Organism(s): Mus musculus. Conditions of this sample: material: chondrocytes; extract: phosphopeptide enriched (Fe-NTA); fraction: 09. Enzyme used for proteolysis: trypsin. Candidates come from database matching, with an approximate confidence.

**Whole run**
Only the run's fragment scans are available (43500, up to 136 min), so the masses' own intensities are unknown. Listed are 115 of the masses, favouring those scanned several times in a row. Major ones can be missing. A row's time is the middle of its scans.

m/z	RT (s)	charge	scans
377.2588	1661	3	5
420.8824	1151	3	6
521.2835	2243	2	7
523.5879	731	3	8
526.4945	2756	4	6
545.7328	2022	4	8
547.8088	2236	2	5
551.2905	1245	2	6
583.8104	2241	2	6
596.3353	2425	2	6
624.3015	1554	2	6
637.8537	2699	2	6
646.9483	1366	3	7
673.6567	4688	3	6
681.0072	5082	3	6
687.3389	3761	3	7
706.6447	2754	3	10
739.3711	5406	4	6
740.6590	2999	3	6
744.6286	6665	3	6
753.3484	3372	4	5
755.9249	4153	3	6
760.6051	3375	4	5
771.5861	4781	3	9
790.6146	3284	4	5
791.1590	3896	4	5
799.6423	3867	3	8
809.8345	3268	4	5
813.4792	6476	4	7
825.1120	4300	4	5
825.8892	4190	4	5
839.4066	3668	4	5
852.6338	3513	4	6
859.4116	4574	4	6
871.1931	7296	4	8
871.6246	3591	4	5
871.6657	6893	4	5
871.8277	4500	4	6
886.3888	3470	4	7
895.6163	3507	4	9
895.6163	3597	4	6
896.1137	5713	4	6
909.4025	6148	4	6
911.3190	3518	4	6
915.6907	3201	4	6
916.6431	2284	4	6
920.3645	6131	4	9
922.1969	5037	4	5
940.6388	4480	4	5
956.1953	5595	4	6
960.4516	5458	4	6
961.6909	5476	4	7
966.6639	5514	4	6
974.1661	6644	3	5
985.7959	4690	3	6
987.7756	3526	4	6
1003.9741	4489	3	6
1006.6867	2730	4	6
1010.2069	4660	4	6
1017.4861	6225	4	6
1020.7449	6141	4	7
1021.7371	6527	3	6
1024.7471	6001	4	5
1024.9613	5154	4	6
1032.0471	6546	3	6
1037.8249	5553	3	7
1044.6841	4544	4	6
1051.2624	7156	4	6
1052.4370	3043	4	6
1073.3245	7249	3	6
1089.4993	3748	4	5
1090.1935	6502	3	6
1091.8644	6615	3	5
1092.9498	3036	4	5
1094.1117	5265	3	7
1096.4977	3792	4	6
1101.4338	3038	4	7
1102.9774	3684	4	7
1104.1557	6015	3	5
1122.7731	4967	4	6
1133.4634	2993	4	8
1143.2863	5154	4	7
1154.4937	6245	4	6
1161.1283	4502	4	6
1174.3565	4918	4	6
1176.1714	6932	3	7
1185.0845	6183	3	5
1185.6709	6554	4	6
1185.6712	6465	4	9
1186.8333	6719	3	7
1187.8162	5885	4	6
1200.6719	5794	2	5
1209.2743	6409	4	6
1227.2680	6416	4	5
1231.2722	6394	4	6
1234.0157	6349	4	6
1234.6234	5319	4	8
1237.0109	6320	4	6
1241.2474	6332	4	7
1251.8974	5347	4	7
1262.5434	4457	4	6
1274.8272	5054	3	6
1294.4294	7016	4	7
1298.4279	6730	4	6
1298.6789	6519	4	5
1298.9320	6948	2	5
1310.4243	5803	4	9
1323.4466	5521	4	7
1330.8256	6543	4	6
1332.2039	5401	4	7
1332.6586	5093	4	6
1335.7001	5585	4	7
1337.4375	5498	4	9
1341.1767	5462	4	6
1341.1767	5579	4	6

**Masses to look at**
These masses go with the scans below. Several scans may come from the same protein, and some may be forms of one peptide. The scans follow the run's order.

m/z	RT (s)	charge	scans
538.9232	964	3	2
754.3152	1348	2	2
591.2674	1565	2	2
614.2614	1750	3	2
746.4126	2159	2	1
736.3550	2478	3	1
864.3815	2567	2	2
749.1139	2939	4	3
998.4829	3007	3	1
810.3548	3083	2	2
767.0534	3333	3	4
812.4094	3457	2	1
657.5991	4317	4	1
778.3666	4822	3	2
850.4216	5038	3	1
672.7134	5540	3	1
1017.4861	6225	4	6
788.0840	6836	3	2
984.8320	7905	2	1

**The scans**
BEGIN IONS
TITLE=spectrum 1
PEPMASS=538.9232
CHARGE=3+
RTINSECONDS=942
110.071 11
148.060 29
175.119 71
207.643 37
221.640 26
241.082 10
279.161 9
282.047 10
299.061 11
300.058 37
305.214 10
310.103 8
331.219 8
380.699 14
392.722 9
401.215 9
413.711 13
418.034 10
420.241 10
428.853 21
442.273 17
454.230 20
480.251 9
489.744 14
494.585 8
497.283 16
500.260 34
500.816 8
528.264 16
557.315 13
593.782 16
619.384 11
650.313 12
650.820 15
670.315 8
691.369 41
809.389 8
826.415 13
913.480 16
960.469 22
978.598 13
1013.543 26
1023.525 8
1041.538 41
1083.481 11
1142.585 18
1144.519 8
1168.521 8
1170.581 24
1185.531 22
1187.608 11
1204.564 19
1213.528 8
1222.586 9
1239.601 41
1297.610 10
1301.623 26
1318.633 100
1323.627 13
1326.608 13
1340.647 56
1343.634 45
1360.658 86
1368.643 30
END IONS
Ranking:
1. (tmtpro)-DRDS(ph)AEPERR, confident
From: Paired amphipathic helix protein Sin3b (Sin3b, Q62141)
Ion assignments:
y1: 175.119
b3: 691.369
b6-H3PO4: 960.469
b8-H3PO4^2: 593.782
b4-H3PO4^2: 380.699
y7-H3PO4: 826.415
y4: 557.315
y7-H3PO4^2: 413.711
b1: 420.241
cleaved tag: 305.214
y4^2: 279.161
y2: 331.219

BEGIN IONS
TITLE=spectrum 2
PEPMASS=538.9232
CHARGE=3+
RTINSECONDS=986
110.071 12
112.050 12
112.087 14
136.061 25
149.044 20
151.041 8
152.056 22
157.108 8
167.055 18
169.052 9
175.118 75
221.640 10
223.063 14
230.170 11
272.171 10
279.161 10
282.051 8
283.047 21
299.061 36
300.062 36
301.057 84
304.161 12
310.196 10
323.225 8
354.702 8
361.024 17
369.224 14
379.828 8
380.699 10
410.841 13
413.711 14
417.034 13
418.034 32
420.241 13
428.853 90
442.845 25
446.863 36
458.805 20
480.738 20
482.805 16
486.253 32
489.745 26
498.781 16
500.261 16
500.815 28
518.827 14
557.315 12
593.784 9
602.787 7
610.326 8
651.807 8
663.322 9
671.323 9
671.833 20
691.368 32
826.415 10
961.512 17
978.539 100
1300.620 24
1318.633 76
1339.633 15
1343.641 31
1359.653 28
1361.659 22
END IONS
Same precursor as scan 1. The peaks in common include that scan's b1, b3, y1, y4 and y4^2.
Ranking:
1. (tmtpro)-DRDS(ph)AEPERR, confident
From: Paired amphipathic helix protein Sin3b (Sin3b, Q62141)
Ion assignments:
y1: 175.118
b3: 691.368
b6-H3PO4^2: 480.738
b9-H3PO4^2: 671.833
y7-H3PO4^2: 413.711
immonium R-NH3: 112.087
b1: 420.241
y4: 557.315
y7-H3PO4: 826.415
y4^2: 279.161
b4-H3PO4^2: 380.699
b8-H3PO4^2: 593.784
y1-H2O: 157.108

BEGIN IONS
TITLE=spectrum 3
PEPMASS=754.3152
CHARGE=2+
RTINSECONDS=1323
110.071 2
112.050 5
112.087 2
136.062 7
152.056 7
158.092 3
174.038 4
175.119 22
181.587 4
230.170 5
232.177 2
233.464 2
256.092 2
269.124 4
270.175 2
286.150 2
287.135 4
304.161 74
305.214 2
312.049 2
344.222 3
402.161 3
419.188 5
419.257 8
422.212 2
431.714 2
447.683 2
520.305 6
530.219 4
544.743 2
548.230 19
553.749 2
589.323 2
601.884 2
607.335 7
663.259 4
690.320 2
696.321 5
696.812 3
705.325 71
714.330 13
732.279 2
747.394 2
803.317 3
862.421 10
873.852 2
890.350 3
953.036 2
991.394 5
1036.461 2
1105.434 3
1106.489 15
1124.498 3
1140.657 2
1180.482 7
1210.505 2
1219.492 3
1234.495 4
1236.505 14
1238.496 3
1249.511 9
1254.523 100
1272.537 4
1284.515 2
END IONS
Ranking:
1. (tmtpro)-NTSAS(ph)DEDER, fairly confident
From: Isoform 2 of Leucine-rich repeat flightless-interacting protein 1 (Lrrfip1, Q3UZ39-2) (or a close relative)
Ion assignments:
y2: 304.161
precursor-H3PO4^2: 705.325
y1: 175.119
y4: 548.230
b8-H3PO4: 1106.489
b6-H3PO4: 862.421
b1: 419.257
b3: 607.335
b2: 520.305
y9-H3PO4: 991.394
y3: 419.188
y5: 663.259
y4-H2O: 530.219
y2-NH3: 287.135
y3-NH3: 402.161
y7-H3PO4: 803.317
y1-NH3: 158.092
y8-H3PO4: 890.350
immonium R-NH3: 112.087
cleaved tag: 305.214
y6-H3PO4: 732.279
y2-H2O: 286.150
b5-H3PO4: 747.394
b3-H2O: 589.323

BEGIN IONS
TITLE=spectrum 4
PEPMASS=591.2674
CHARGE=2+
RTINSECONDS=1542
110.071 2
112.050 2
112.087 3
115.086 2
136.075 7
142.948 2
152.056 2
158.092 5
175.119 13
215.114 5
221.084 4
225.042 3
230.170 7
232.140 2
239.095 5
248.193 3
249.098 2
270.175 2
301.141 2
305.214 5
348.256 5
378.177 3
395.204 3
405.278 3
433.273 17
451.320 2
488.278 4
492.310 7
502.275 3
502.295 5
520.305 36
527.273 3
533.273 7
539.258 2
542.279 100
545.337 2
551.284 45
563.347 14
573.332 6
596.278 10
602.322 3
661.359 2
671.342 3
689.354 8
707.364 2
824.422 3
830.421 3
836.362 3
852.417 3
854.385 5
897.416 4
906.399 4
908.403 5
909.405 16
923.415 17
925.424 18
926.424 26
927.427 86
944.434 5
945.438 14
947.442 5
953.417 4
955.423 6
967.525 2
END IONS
Ranking:
1. (tmtpro)-GGS(ph)GGSYGR, confident
From: Keratin, type I cytoskeletal 9 (KRT9, P35527, Homo sapiens) (or a close relative), a common contaminant
Ion assignments:
precursor-H3PO4^2: 542.279
y1: 175.119
y6: 596.278
b6-H3PO4: 689.354
immonium Y: 136.075
y1-NH3: 158.092
y2-NH3: 215.114
cleaved tag: 305.214
b3-H3PO4: 488.278
immonium R-NH3: 112.087
b7-H3PO4: 852.417
y3: 395.204
y3-NH3: 378.177
b5-H3PO4: 602.322
y2: 232.140
y5: 539.258

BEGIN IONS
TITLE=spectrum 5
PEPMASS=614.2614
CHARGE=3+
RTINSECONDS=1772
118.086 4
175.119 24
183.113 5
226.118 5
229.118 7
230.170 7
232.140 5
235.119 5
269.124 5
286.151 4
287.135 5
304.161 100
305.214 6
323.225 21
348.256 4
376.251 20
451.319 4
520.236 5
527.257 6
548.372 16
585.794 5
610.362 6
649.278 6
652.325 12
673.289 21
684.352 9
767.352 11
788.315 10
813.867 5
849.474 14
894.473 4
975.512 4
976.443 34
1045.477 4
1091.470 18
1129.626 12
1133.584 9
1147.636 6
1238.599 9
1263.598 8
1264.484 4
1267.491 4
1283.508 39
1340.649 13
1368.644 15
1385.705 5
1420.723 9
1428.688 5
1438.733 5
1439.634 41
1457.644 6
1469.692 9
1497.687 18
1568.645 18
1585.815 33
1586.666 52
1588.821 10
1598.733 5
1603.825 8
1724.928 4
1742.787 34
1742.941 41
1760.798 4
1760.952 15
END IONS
Ranking:
1. (tmtpro)-YS(ph)DDGNRETDER, confident
From: RAB11-binding protein RELCH (Relch, Q148V7)
Ion assignments:
y2: 304.161
b10-H3PO4: 1439.634
y8: 976.443
y1: 175.119
y9: 1091.470
b3-H3PO4: 652.325
b4-H3PO4: 767.352
cleaved tag: 305.214
y5: 649.278
y2-NH3: 287.135
y4: 520.236
y2-H2O: 286.151

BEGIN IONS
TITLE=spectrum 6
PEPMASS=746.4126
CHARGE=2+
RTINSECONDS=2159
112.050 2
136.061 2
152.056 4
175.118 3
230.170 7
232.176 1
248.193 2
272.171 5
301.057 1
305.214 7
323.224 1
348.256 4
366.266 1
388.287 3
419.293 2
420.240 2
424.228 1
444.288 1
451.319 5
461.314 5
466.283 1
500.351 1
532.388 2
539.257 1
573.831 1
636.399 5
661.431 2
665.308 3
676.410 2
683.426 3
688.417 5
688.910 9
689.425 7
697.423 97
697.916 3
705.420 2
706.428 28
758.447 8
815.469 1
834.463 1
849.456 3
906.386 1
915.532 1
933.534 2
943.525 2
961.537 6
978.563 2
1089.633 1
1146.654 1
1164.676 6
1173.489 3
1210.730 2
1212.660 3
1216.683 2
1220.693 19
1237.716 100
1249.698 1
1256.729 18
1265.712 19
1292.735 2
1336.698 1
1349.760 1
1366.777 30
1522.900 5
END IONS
Ranking:
1. (tmtpro)-RVES(ph)GGAK(tmtpro), confident
From: Protein CASC3 (Casc3, Q8K3W3)
Ion assignments:
precursor-H3PO4^2: 697.423
b4-H3PO4: 758.447
b3: 689.425
cleaved tag: 305.214
y1: 451.319
b1: 461.314
y4: 636.399
a3: 661.431
a2: 532.388
y7-H3PO4: 933.534
y5-H3PO4: 705.420
b7-H3PO4: 943.525
y6-H3PO4: 834.463
b5-H3PO4: 815.469

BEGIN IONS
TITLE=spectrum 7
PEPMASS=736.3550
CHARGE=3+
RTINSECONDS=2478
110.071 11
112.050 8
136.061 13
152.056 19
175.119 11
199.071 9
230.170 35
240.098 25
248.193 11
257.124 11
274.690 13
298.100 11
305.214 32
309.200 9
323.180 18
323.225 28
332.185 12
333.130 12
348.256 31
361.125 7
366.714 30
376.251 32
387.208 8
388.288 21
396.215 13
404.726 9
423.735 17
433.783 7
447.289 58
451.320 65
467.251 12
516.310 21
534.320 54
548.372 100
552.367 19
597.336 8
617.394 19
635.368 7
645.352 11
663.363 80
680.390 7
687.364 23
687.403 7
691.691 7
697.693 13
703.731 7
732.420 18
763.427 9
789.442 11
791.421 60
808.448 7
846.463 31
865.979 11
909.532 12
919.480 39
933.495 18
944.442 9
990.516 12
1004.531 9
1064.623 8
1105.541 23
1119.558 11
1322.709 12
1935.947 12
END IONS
Ranking:
1. (tmtpro)-AASEQQADASGGDS(ph)PK(tmtpro), confident
From: Forkhead box protein K1 (Foxk1, P42128)
Ion assignments:
y2: 548.372
b4: 663.363
y1: 451.320
b5: 791.421
b2: 447.289
b3: 534.320
b6: 919.480
b1: 376.251
cleaved tag: 305.214
y6-H3PO4: 846.463
a1: 348.256
y4-H3PO4^2: 366.714
b8: 1105.541
b3-H2O: 516.310
y3-H3PO4: 617.394
y7-H3PO4: 933.495
y4-H3PO4: 732.420
y6-H3PO4^2: 423.735
y2^2: 274.690
b7: 990.516
y7-H3PO4^2: 467.251
y5-H3PO4: 789.442
b4-H2O: 645.352
y9-H3PO4: 1119.558
internal QQ: 257.124
y3-H3PO4^2: 309.200
y8-H3PO4: 1004.531
a5: 763.427
y6: 944.442
a4: 635.368

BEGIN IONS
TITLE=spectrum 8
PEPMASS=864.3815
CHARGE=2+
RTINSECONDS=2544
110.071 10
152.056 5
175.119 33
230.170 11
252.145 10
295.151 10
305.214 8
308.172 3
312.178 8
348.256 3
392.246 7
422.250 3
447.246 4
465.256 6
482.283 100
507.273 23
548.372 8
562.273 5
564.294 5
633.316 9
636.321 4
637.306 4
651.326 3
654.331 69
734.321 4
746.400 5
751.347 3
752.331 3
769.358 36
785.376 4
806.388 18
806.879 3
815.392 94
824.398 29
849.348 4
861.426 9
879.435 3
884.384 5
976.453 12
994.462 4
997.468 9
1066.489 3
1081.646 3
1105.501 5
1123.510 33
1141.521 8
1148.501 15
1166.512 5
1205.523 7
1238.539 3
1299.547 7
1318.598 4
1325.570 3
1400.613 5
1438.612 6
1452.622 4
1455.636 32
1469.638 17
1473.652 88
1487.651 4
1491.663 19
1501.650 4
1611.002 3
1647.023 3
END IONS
Ranking:
1. (tmtpro)-SDGS(ph)LDDGDGIHR, confident
From: Serine incorporator 1 (Serinc1, Q9QZI8)
Ion assignments:
y4: 482.283
precursor-H3PO4^2: 815.392
y6: 654.331
y7: 769.358
y1: 175.119
y11-H3PO4: 1123.510
b2: 507.273
b9-H3PO4: 1148.501
b7-H3PO4: 976.453
y2-NH3: 295.151
immonium H: 110.071
b6-H3PO4: 861.426
y9: 997.468
b4-H3PO4: 633.316
cleaved tag: 305.214
y2: 312.178
b10-H3PO4: 1205.523
b1: 392.246
y4-NH3: 465.256
y8: 884.384
b3: 564.294
b5-H3PO4: 746.400
y6-H2O: 636.321
y6-NH3: 637.306
b11-H3PO4: 1318.598
y12-H3PO4: 1238.539
y7-H2O: 751.347
internal GIH: 308.172
y7-NH3: 752.331
y10-H3PO4: 1066.489

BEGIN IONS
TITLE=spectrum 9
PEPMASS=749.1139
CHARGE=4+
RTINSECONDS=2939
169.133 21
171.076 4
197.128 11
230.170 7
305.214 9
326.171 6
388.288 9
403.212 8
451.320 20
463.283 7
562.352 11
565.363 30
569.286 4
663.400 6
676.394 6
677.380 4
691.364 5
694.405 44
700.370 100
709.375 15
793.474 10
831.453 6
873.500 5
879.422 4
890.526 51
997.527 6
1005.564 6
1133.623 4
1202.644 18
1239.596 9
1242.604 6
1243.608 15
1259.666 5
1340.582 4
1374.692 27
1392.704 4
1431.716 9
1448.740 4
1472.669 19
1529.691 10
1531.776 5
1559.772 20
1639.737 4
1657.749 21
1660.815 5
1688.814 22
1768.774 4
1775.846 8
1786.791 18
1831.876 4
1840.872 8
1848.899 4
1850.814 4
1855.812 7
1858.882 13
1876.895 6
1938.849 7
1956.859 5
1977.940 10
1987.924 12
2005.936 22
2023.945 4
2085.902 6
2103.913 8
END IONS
Ranking:
1. (tmtpro)-GTVTGERQS(ph)GDGQESTEPVENK(tmtpro), confident
From: Protein CASC3 (Casc3, Q8K3W3)
Ion assignments:
y5: 890.526
y3: 694.405
y2: 565.363
b11-H3PO4: 1374.692
b17-H3PO4: 2005.936
b14-H3PO4: 1688.814
b13: 1657.749
internal PV-CO: 169.133
b13-H3PO4: 1559.772
y1: 451.320
b11: 1472.669
b14: 1786.791
b9-H3PO4: 1202.644
internal PV: 197.128
b3: 562.352
y4: 793.474
b12: 1529.691
b12-H3PO4: 1431.716
cleaved tag: 305.214
b15-H3PO4: 1775.846
b17: 2103.913
b15-H2O: 1855.812
b2: 463.283
internal EPV: 326.171
y3-H2O: 676.394
b17-H2O: 2085.902
b6-H2O: 831.453
b16-H3PO4: 1876.895
b4: 663.400
b7: 1005.564
b10-H3PO4: 1259.666
y5-NH3: 873.500
b16-H2O: 1956.859
y3-NH3: 677.380
b14-H2O: 1768.774
b8: 1133.623
b13-H2O: 1639.737

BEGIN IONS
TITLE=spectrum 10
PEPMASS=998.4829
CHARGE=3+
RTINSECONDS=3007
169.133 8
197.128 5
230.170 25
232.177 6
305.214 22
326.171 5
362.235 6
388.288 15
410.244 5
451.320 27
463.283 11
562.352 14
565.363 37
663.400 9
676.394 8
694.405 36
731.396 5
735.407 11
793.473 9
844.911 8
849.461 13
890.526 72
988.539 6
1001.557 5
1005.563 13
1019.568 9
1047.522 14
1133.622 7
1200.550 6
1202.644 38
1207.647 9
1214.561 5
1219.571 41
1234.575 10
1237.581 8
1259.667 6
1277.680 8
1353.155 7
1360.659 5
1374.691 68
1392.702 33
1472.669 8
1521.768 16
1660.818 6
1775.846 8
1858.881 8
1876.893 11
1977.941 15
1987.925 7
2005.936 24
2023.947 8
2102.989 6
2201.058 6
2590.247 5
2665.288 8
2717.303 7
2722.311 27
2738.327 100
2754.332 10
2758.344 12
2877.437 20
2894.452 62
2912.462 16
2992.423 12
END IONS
Same neutral mass as scan 9, at another charge. Shared peaks include that scan's b7, b8, b11, y1, y2, y3, y4 and y5.
Ranking:
1. (tmtpro)-GTVTGERQS(ph)GDGQESTEPVENK(tmtpro), confident
From: Protein CASC3 (Casc3, Q8K3W3)
Ion assignments:
y5: 890.526
b11-H3PO4: 1374.691
b9-H3PO4: 1202.644
y2: 565.363
y3: 694.405
y1: 451.320
b17-H3PO4: 2005.936
cleaved tag: 305.214
y11: 1521.768
b3: 562.352
b7: 1005.563
b6: 849.461
b16-H3PO4: 1876.893
b2: 463.283
y6: 1019.568
y8: 1207.647
b4: 663.400
y4: 793.473
y3-H2O: 676.394
b14-H3PO4^2: 844.911
b11: 1472.669
internal PV-CO: 169.133
b15-H3PO4: 1775.846
b8: 1133.622
b1: 362.235
b7-NH3: 988.539
b18-H3PO4: 2102.989
b10-H3PO4: 1259.667
internal EPV: 326.171
internal PV: 197.128
y6-H2O: 1001.557

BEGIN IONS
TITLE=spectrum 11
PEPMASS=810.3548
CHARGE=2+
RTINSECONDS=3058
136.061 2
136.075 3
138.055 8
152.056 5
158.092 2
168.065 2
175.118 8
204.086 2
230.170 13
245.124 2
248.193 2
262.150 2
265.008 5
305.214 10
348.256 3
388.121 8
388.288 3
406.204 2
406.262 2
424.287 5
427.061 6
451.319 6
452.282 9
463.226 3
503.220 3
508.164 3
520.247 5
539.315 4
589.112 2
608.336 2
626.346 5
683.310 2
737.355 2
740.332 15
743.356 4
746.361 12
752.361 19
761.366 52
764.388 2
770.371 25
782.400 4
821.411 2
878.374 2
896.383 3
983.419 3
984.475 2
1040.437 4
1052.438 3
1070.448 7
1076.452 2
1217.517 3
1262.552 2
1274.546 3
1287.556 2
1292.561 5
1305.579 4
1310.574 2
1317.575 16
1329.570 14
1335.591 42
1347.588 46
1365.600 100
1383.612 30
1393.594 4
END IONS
Ranking:
1. (tmtpro)-FSSSS(ph)GYGGGSSR, tentative
2. (tmtpro)-FSSS(ph)SGYGGGSSR, doubtful
Positional isomers that this scan does not fully resolve.
From: Keratin, type I cytoskeletal 9 (KRT9, P35527, Homo sapiens) (or a close relative), a common contaminant
Ion assignments for the leading candidate:
precursor-H3PO4^2: 761.366
y8: 740.332
cleaved tag: 305.214
b1: 452.282
y1: 175.118
y12-H3PO4: 1070.448
a1: 424.287
y6: 520.247
b3: 626.346
b2: 539.315
b5-H3PO4: 782.400
y6-NH3: 503.220
y11-H3PO4: 983.419
immonium Y: 136.075
y10-H3PO4: 896.383
y5: 463.226
y1-NH3: 158.092
y7: 683.310
y2-NH3: 245.124
y4: 406.204
y2: 262.150
b3-H2O: 608.336

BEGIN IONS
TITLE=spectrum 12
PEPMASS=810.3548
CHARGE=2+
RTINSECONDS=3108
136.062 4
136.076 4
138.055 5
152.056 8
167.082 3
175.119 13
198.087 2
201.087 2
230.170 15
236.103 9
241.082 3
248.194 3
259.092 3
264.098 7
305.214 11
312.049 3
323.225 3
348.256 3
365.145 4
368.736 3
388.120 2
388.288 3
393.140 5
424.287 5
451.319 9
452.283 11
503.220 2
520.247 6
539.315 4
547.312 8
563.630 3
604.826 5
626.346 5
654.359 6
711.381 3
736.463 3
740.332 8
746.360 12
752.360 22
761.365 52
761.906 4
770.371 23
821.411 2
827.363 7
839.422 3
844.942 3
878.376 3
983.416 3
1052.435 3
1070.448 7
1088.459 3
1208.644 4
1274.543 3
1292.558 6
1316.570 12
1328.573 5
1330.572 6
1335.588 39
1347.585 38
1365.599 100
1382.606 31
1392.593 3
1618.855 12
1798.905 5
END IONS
Ranking:
1. (tmtpro)-FSSS(ph)SGYGGGSSR, fairly confident
From: Keratin, type I cytoskeletal 9 (KRT9, P35527, Homo sapiens) (or a close relative), a common contaminant
Ion assignments:
precursor-H3PO4^2: 761.365
y1: 175.119
b1: 452.283
cleaved tag: 305.214
y8: 740.332
y9: 827.363
y12-H3PO4: 1070.448
y6: 520.247
a1: 424.287
b3: 626.346
internal SGYG: 365.145
immonium Y: 136.076
b2: 539.315
b6-H3PO4: 839.422
y11-H3PO4: 983.416
y6-NH3: 503.220

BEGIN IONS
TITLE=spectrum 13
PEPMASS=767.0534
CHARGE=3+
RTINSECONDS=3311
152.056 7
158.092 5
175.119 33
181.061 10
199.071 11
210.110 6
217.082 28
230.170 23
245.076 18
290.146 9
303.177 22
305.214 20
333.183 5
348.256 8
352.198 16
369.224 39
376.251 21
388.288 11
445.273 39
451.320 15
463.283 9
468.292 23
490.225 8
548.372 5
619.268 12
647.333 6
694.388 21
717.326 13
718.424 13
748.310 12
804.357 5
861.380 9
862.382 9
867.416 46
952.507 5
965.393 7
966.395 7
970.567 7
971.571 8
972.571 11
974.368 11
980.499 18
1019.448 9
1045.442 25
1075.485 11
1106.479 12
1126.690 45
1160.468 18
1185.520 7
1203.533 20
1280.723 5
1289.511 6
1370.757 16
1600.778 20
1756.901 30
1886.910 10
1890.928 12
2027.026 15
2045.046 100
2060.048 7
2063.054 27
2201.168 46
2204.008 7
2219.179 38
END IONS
Ranking:
1. (tmtpro)-AS(ph)PSSDEDK(tmtpro)PEVPPR, leaning
2. (tmtpro)-ASPS(ph)SDEDK(tmtpro)PEVPPR, doubtful
3. (tmtpro)-ASPSS(ph)DEDK(tmtpro)PEVPPR, doubtful
Positional isomers that this scan does not fully resolve.
From: ERBB receptor feedback inhibitor 1 (Errfi1, Q99JZ7)
Ion assignments for the leading candidate:
y7: 1126.690
y3: 369.224
b2-H3PO4: 445.273
y1: 175.119
y13: 1756.901
y4: 468.292
b1: 376.251
y6: 694.388
cleaved tag: 305.214
y9: 1370.757
y3-NH3: 352.198
b8-H3PO4: 1075.485
a1: 348.256
y1-NH3: 158.092

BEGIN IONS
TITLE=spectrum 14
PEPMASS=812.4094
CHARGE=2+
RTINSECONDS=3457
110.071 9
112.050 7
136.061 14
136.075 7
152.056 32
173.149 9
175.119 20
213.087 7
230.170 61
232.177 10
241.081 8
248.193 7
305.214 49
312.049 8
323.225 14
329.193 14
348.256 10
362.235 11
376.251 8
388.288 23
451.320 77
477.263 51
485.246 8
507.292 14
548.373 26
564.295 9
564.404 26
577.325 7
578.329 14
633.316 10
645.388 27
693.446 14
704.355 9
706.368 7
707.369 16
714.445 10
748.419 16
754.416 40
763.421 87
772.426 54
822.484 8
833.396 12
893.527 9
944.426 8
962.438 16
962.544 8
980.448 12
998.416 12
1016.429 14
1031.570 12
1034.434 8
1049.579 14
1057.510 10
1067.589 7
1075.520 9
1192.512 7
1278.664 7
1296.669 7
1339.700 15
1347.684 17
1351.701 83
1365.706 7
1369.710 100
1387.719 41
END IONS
Ranking:
1. (tmtpro)-GDSS(ph)AEELK(tmtpro), confident
From: Large ribosomal subunit protein eL13 (Rpl13, P47963)
Ion assignments:
precursor-H3PO4^2: 763.421
y1: 451.320
b2: 477.263
cleaved tag: 305.214
y2: 564.404
b7-H3PO4: 962.438
y7-H3PO4: 1049.579
y3: 693.446
b6-H3PO4: 833.396
b1: 362.235
b4-H3PO4: 633.316
b5-H3PO4: 704.355
b8-H3PO4: 1075.520
y5: 893.527
b3: 564.295
y6-H3PO4: 962.544
y4: 822.484

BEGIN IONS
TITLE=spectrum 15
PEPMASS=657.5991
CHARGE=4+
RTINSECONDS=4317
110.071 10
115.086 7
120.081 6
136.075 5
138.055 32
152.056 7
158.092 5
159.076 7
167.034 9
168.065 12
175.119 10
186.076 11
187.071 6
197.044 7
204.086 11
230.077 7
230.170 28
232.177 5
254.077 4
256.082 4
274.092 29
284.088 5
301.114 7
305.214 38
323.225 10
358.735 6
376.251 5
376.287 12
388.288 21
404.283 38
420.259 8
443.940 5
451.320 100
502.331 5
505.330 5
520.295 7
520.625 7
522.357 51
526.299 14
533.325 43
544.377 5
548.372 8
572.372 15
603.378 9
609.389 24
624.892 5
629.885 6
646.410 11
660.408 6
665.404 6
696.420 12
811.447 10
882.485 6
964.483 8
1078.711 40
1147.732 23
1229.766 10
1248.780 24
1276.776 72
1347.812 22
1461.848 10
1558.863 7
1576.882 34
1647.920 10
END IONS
Ranking:
1. (tmtpro)-VELK(tmtpro)S(ph)EANDAADSSAK(tmtpro), confident
From: Protein CASC3 (Casc3, Q8K3W3)
Ion assignments:
y1: 451.320
b6-H3PO4: 1276.776
y2: 522.357
b2: 533.325
b4: 1078.711
cleaved tag: 305.214
b1: 404.283
b9-H3PO4: 1576.882
y3: 609.389
b5-H3PO4: 1147.732
b7-H3PO4: 1347.812
a1: 376.287
y4: 696.420
b3: 646.410
y5: 811.447
b10-H3PO4: 1647.920
b8-H3PO4: 1461.848
internal AND: 301.114
internal SA: 159.076
internal ND: 230.077
y6: 882.485
internal DA: 187.071
a2: 505.330

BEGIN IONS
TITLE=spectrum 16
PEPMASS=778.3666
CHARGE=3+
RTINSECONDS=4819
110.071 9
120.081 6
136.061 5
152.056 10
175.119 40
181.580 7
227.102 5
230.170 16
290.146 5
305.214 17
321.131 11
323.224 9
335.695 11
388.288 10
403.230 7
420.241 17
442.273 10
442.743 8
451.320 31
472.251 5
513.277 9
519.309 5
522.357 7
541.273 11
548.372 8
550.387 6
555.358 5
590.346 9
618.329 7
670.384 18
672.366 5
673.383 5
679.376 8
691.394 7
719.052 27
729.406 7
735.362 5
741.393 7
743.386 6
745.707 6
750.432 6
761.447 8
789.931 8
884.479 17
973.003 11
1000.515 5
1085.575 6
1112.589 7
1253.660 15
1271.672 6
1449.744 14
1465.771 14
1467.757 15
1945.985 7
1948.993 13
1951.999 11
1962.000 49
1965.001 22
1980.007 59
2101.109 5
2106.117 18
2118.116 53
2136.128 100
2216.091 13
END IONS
Ranking:
1. (tmtpro)-HLDVDLDRQS(ph)LSS(ph)IDR, fairly confident
2. (tmtpro)-HLDVDLDRQS(ph)LS(ph)SIDR, doubtful
Positional isomers that this scan does not fully resolve.
From: Brefeldin A-inhibited guanine nucleotide-exchange protein 2 (Arfgef2, A2A5R2)
Ion assignments for the leading candidate:
y1: 175.119
b3: 670.384
b5: 884.479
cleaved tag: 305.214
b10-H3PO4: 1465.771
b3^2: 335.695
b1: 442.273
internal LDRQ: 513.277
immonium H: 110.071
b11-H3PO4^2: 789.931
b5^2: 442.743
b14-H3PO4: 1945.985
y3: 403.230
b7: 1112.589
precursor-H3PO4^3: 745.707
y4-H3PO4: 472.251
y6-H3PO4: 672.366
y2: 290.146
b2: 555.358

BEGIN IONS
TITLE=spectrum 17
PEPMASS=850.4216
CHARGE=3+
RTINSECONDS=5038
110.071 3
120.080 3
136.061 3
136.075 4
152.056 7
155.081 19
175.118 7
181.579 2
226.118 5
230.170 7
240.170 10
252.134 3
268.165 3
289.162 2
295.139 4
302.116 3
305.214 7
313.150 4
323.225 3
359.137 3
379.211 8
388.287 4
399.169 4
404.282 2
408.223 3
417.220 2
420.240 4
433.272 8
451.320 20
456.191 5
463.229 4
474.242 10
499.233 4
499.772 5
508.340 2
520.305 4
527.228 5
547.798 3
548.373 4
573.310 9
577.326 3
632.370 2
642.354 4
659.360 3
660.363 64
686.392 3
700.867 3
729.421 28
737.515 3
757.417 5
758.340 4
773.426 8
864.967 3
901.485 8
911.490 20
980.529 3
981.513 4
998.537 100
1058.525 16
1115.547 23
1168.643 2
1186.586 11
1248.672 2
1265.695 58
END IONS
Ranking:
1. (tmtpro)-QSGT(ph)PPGM(ox)GAPGIPGASIVGGAGGR, confident
From: RAB11-binding protein RELCH (Relch, Q148V7)
Ion assignments:
y12: 998.537
b4-H3PO4: 660.363
y15: 1265.695
b9-H3PO4: 1115.547
b7-H3PO4: 911.490
internal PG: 155.081
b8-H3PO4: 1058.525
b10-H3PO4: 1186.586
y6: 474.242
y7: 573.310
y9: 773.426
y11: 901.485
b1: 433.272
cleaved tag: 305.214
y1: 175.118
internal PPGM(ox)G: 456.191
internal PPGM(ox)GA: 527.228
b5-H3PO4: 757.417
y12^2: 499.772
internal GAP: 226.118
b2: 520.305
internal PGAS: 313.150
y12-NH3: 981.513
internal PPGM(ox): 399.169
b4: 758.340
b3: 577.326
internal PPG: 252.134
y13-NH3^2: 547.798
internal PGM(ox): 302.116
internal PGM(ox)G: 359.137
y8: 686.392
y12-H2O: 980.529
internal PGI: 268.165
y15-NH3: 1248.672
y14: 1168.643
y5: 417.220
y3: 289.162

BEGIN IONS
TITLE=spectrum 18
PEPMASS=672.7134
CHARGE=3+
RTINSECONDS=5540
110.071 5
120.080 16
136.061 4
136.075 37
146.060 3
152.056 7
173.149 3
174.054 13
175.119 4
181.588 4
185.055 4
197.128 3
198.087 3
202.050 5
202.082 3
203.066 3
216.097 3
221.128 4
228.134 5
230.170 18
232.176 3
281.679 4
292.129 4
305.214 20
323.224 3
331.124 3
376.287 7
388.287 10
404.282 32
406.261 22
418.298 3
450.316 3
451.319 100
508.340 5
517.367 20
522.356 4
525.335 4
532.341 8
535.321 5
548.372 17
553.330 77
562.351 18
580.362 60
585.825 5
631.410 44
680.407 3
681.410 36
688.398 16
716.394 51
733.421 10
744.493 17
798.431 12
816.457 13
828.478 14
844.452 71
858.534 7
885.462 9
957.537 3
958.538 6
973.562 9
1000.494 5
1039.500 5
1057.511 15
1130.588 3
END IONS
Ranking:
1. (tmtpro)-VINLNDNTFTEK(tmtpro), confident
From: Ran GTPase-activating protein 1 (Rangap1, P46061)
Ion assignments:
y1: 451.319
y2: 580.362
b3: 631.410
y3: 681.410
b1: 404.282
cleaved tag: 305.214
b2: 517.367
y2-H2O: 562.351
b4: 744.493
immonium F: 120.080
y4: 828.478
b6: 973.562
b5: 858.534
a1: 376.287
internal IN: 228.134
y2-H2O^2: 281.679
internal NT-H2O: 198.087
internal NT: 216.097
internal DNT: 331.124

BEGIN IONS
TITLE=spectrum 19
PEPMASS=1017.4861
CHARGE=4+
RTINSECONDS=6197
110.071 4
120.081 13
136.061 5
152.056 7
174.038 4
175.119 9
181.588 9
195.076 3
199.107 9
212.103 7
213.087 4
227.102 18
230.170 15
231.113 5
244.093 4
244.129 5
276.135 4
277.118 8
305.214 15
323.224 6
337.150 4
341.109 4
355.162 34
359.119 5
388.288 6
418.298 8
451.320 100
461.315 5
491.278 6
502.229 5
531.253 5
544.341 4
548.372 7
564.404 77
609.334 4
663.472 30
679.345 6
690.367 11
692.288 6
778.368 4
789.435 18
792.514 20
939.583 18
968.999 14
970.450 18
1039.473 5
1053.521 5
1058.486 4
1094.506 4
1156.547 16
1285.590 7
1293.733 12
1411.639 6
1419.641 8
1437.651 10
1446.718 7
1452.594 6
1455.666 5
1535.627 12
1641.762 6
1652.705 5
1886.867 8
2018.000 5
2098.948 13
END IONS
Ranking:
1. (tmtpro)-RC(cam)S(ph)VT(ph)SVESTVSSGTQTAIQDDPEQFEVIK(tmtpro), tentative
2. (tmtpro)-RC(cam)S(ph)VTS(ph)VESTVSSGTQTAIQDDPEQFEVIK(tmtpro), tentative
Positional isomers that this scan does not fully resolve.
From: Brefeldin A-inhibited guanine nucleotide-exchange protein 2 (Arfgef2, A2A5R2)
Ion assignments for the leading candidate:
y1: 451.320
y2: 564.404
internal PEQ: 355.162
y3: 663.472
y4: 792.514
b4-H3PO4: 789.435
internal PE: 227.102
y5: 939.583
b5-H3PO4: 970.450
b7-H3PO4: 1156.547
cleaved tag: 305.214
immonium F: 120.081
y8: 1293.733
b3-H3PO4: 690.367
internal PE-CO: 199.107
internal FE: 277.118
b8-H3PO4: 1285.590
b8^2: 692.288
b9-H2O: 1452.594
internal QDD: 359.119
b1: 461.315
b11-H2O: 1652.705
internal PEQF: 502.229
internal QF: 276.135
internal DP: 213.087
internal PEQ-H2O: 337.150
internal QD: 244.093

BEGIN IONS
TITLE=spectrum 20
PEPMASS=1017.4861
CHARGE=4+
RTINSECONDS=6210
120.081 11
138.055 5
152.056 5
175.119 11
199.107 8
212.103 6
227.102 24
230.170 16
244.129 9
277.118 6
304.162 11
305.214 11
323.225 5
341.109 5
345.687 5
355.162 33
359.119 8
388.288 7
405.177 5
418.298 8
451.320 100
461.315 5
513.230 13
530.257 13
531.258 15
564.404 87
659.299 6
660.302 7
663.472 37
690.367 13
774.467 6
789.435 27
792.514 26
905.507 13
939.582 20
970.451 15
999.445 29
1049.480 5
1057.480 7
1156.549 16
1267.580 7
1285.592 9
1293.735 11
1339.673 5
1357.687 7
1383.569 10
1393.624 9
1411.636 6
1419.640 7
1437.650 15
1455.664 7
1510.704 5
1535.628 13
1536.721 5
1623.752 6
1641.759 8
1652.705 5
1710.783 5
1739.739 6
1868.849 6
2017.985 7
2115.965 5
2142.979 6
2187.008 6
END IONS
Ranking:
1. (tmtpro)-RC(cam)S(ph)VTS(ph)VESTVSSGTQTAIQDDPEQFEVIK(tmtpro), tentative
2. (tmtpro)-RC(cam)S(ph)VT(ph)SVESTVSSGTQTAIQDDPEQFEVIK(tmtpro), tentative
Positional isomers that this scan does not fully resolve.
From: Brefeldin A-inhibited guanine nucleotide-exchange protein 2 (Arfgef2, A2A5R2)
Ion assignments for the leading candidate:
y1: 451.320
y2: 564.404
y3: 663.472
internal PEQ: 355.162
b4-H3PO4: 789.435
y4: 792.514
internal PE: 227.102
y5: 939.582
b7-H3PO4: 1156.549
b5-H2O: 970.451
b3-H3PO4: 690.367
cleaved tag: 305.214
immonium F: 120.081
y8: 1293.735
b8: 1383.569
b8-H3PO4: 1285.592
internal QDD: 359.119
internal PE-CO: 199.107
b6-H3PO4: 1057.480
internal FE: 277.118
b12-H2O: 1739.739
b3-H3PO4^2: 345.687
b11-H2O: 1652.705
internal EQF: 405.177
b1: 461.315

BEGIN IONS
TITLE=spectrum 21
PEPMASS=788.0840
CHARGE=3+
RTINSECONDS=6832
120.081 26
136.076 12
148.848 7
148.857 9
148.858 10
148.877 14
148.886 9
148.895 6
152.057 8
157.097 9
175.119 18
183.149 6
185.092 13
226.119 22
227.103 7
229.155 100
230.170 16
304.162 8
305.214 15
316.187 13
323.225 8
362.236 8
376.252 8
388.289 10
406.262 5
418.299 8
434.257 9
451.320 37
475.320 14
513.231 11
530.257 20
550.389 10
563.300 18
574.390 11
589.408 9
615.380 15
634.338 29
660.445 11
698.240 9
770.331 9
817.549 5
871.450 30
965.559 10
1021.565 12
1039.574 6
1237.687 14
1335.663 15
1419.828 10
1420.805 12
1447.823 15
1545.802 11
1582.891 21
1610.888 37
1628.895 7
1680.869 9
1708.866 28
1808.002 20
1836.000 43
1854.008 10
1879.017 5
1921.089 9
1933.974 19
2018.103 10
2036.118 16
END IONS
Ranking:
1. (tmtpro)-EEAPAS(ph)PLRPLYPQISPL, confident
From: Forkhead box protein K1 (Foxk1, P42128)
Ion assignments:
y2: 229.155
b14-H3PO4: 1836.000
b12-H3PO4: 1610.888
b6-H3PO4: 871.450
b3: 634.338
b12: 1708.866
internal PQ: 226.119
b14: 1933.974
b2: 563.300
b16-H3PO4: 2036.118
b9: 1335.663
b11-H3PO4: 1447.823
cleaved tag: 305.214
b9-H3PO4: 1237.687
internal SP: 185.092
y3: 316.187
immonium Y: 136.076
b11: 1545.802
b1: 434.257
internal SP-CO: 157.097
a12: 1680.869
a1: 406.262

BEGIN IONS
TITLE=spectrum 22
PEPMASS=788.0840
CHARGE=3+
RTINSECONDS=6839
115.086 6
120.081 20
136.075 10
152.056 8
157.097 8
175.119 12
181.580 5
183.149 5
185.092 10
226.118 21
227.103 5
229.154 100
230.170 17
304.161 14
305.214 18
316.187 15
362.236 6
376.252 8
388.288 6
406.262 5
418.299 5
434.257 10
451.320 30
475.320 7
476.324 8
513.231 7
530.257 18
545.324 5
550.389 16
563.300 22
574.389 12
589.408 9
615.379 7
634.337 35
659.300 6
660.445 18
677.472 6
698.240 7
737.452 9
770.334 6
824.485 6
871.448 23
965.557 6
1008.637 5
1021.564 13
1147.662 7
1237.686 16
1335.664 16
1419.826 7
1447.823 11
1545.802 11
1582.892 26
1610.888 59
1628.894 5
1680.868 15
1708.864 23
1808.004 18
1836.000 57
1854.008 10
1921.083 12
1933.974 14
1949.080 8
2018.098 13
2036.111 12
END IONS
Same precursor as scan 21 and at about the same time. The peaks in common include that scan's b2, b3, b9, b11, b12, b14, y2 and y3.
Ranking:
1. (tmtpro)-EEAPAS(ph)PLRPLYPQISPL, confident
From: Forkhead box protein K1 (Foxk1, P42128)
Ion assignments:
y2: 229.154
b12-H3PO4: 1610.888
b14-H3PO4: 1836.000
b3: 634.337
b6-H3PO4: 871.448
b12: 1708.864
b2: 563.300
internal PQ: 226.118
cleaved tag: 305.214
b9-H3PO4: 1237.686
b9: 1335.664
a12: 1680.868
y3: 316.187
b14: 1933.974
b16-H3PO4: 2036.111
b11-H3PO4: 1447.823
b11: 1545.802
b1: 434.257
internal SP: 185.092
immonium Y: 136.075
internal SP-CO: 157.097
b15-H3PO4: 1949.080
a1: 406.262

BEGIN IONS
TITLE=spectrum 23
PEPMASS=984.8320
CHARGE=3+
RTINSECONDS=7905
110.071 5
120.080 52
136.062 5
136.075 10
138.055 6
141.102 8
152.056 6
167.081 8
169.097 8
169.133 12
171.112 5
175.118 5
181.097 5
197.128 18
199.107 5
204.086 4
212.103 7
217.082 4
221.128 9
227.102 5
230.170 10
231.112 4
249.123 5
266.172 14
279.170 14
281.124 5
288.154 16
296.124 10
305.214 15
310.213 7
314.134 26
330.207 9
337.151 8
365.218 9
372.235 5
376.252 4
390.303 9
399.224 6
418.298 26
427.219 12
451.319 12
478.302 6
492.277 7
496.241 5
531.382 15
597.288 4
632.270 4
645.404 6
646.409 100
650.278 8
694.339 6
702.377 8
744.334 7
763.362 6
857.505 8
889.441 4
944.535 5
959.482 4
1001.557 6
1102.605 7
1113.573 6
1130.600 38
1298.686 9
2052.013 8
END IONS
Ranking:
1. (tmtpro)-ILDPNSGEPAPVLSS(ph)PTPTDLSTFL, doubtful
2. (tmtpro)-ILDPNSGEPAPVLSSPT(ph)PTDLSTFL, doubtful
3. (tmtpro)-ILDPNSGEPAPVLSSPTPTDLS(ph)TFL, doubtful
4. (tmtpro)-ILDPNSGEPAPVLS(ph)SPTPTDLSTFL, doubtful
Positional isomers that this scan does not fully resolve.
From: Ran GTPase-activating protein 1 (Rangap1, P46061), if the peptide is right
Ion assignments for the leading candidate:
b3: 646.409
immonium F: 120.080
b8: 1130.600
internal PTD: 314.134
b1: 418.298
internal PV: 197.128
b2: 531.382
cleaved tag: 305.214
y2: 279.170
internal PV-CO: 169.133
internal PTDL: 427.219
internal PTD-H2O: 296.124
internal TF-CO: 221.128
b10: 1298.686
a1: 390.303
internal PAPV: 365.218
b5: 857.505
internal PA: 169.097
internal PA-CO: 141.102
internal PN: 212.103
internal PVL: 310.213
a8: 1102.605
b7: 1001.557
b8-NH3: 1113.573
internal PAPVL: 478.302
internal PT: 199.107
internal EP: 227.102
internal PT-CO: 171.112
b6: 944.535
internal TF: 249.123
internal PT-H2O: 181.097
internal TD: 217.082
internal TF-H2O: 231.112

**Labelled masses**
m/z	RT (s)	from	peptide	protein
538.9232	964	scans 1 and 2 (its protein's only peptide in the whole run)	(tmtpro)-DRDS(ph)AEPERR	Sin3b (rests on one peptide)
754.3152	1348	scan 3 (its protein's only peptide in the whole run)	(tmtpro)-NTSAS(ph)DEDER	Lrrfip1 (or a close relative) (rests on one peptide)
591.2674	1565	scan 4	(tmtpro)-GGS(ph)GGSYGR	KRT9 of Homo sapiens (or a close relative), a contaminant
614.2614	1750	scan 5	(tmtpro)-YS(ph)DDGNRETDER	Relch
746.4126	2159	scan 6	(tmtpro)-RVES(ph)GGAK(tmtpro)	Casc3
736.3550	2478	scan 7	(tmtpro)-AASEQQADASGGDS(ph)PK(tmtpro)	Foxk1
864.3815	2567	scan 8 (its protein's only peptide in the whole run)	(tmtpro)-SDGS(ph)LDDGDGIHR	Serinc1 (rests on one peptide)
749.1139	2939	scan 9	(tmtpro)-GTVTGERQS(ph)GDGQESTEPVENK(tmtpro)	Casc3
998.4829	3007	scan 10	(tmtpro)-GTVTGERQS(ph)GDGQESTEPVENK(tmtpro)	Casc3
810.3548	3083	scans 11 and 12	(tmtpro)-FSSS(ph)SGYGGGSSR	KRT9 of Homo sapiens (or a close relative), a contaminant
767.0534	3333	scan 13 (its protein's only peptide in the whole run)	(tmtpro)-AS(ph)PSSDEDK(tmtpro)PEVPPR (site uncertain)	Errfi1 (rests on one peptide)
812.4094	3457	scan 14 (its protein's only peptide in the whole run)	(tmtpro)-GDSS(ph)AEELK(tmtpro)	Rpl13 (rests on one peptide)
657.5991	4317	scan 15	(tmtpro)-VELK(tmtpro)S(ph)EANDAADSSAK(tmtpro)	Casc3
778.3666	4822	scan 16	(tmtpro)-HLDVDLDRQS(ph)LSS(ph)IDR (site uncertain)	Arfgef2
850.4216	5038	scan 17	(tmtpro)-QSGT(ph)PPGM(ox)GAPGIPGASIVGGAGGR	Relch
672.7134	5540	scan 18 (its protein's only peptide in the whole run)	(tmtpro)-VINLNDNTFTEK(tmtpro)	Rangap1 (rests on one peptide)
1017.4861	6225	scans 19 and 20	(tmtpro)-RC(cam)S(ph)VTS(ph)VESTVSSGTQTAIQDDPEQFEVIK(tmtpro) (site uncertain)	Arfgef2
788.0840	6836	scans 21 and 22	(tmtpro)-EEAPAS(ph)PLRPLYPQISPL	Foxk1
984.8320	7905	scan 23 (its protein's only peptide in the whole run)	(tmtpro)-ILDPNSGEPAPVLSS(ph)PTPTDLSTFL (only a guess)	Rangap1, if the peptide is right (rests on one peptide)

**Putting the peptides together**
- Scans 4, 11 and 12: 2 peptides of Keratin, type I cytoskeletal 9 (KRT9, P35527, Homo sapiens), a common contaminant. These scans cover residues 47-59 and 479-487 of its 623 residues.
- Scans 5 and 17: 2 peptides of RAB11-binding protein RELCH (Relch, Q148V7). These scans cover residues 140-164 and 192-203 of its 1216 residues.
- Scans 6, 9, 10 and 15: 3 peptides of Protein CASC3 (Casc3, Q8K3W3). These scans cover residues 62-69, 111-126 and 137-158 of its 698 residues.
- Scans 7, 21 and 22: 2 peptides of Forkhead box protein K1 (Foxk1, P42128). These scans cover residues 194-211 and 272-287 of its 719 residues.
- Scans 16, 19 and 20: 2 peptides of Brefeldin A-inhibited guanine nucleotide-exchange protein 2 (Arfgef2, A2A5R2). These scans cover residues 619-648 and 1509-1524 of its 1792 residues.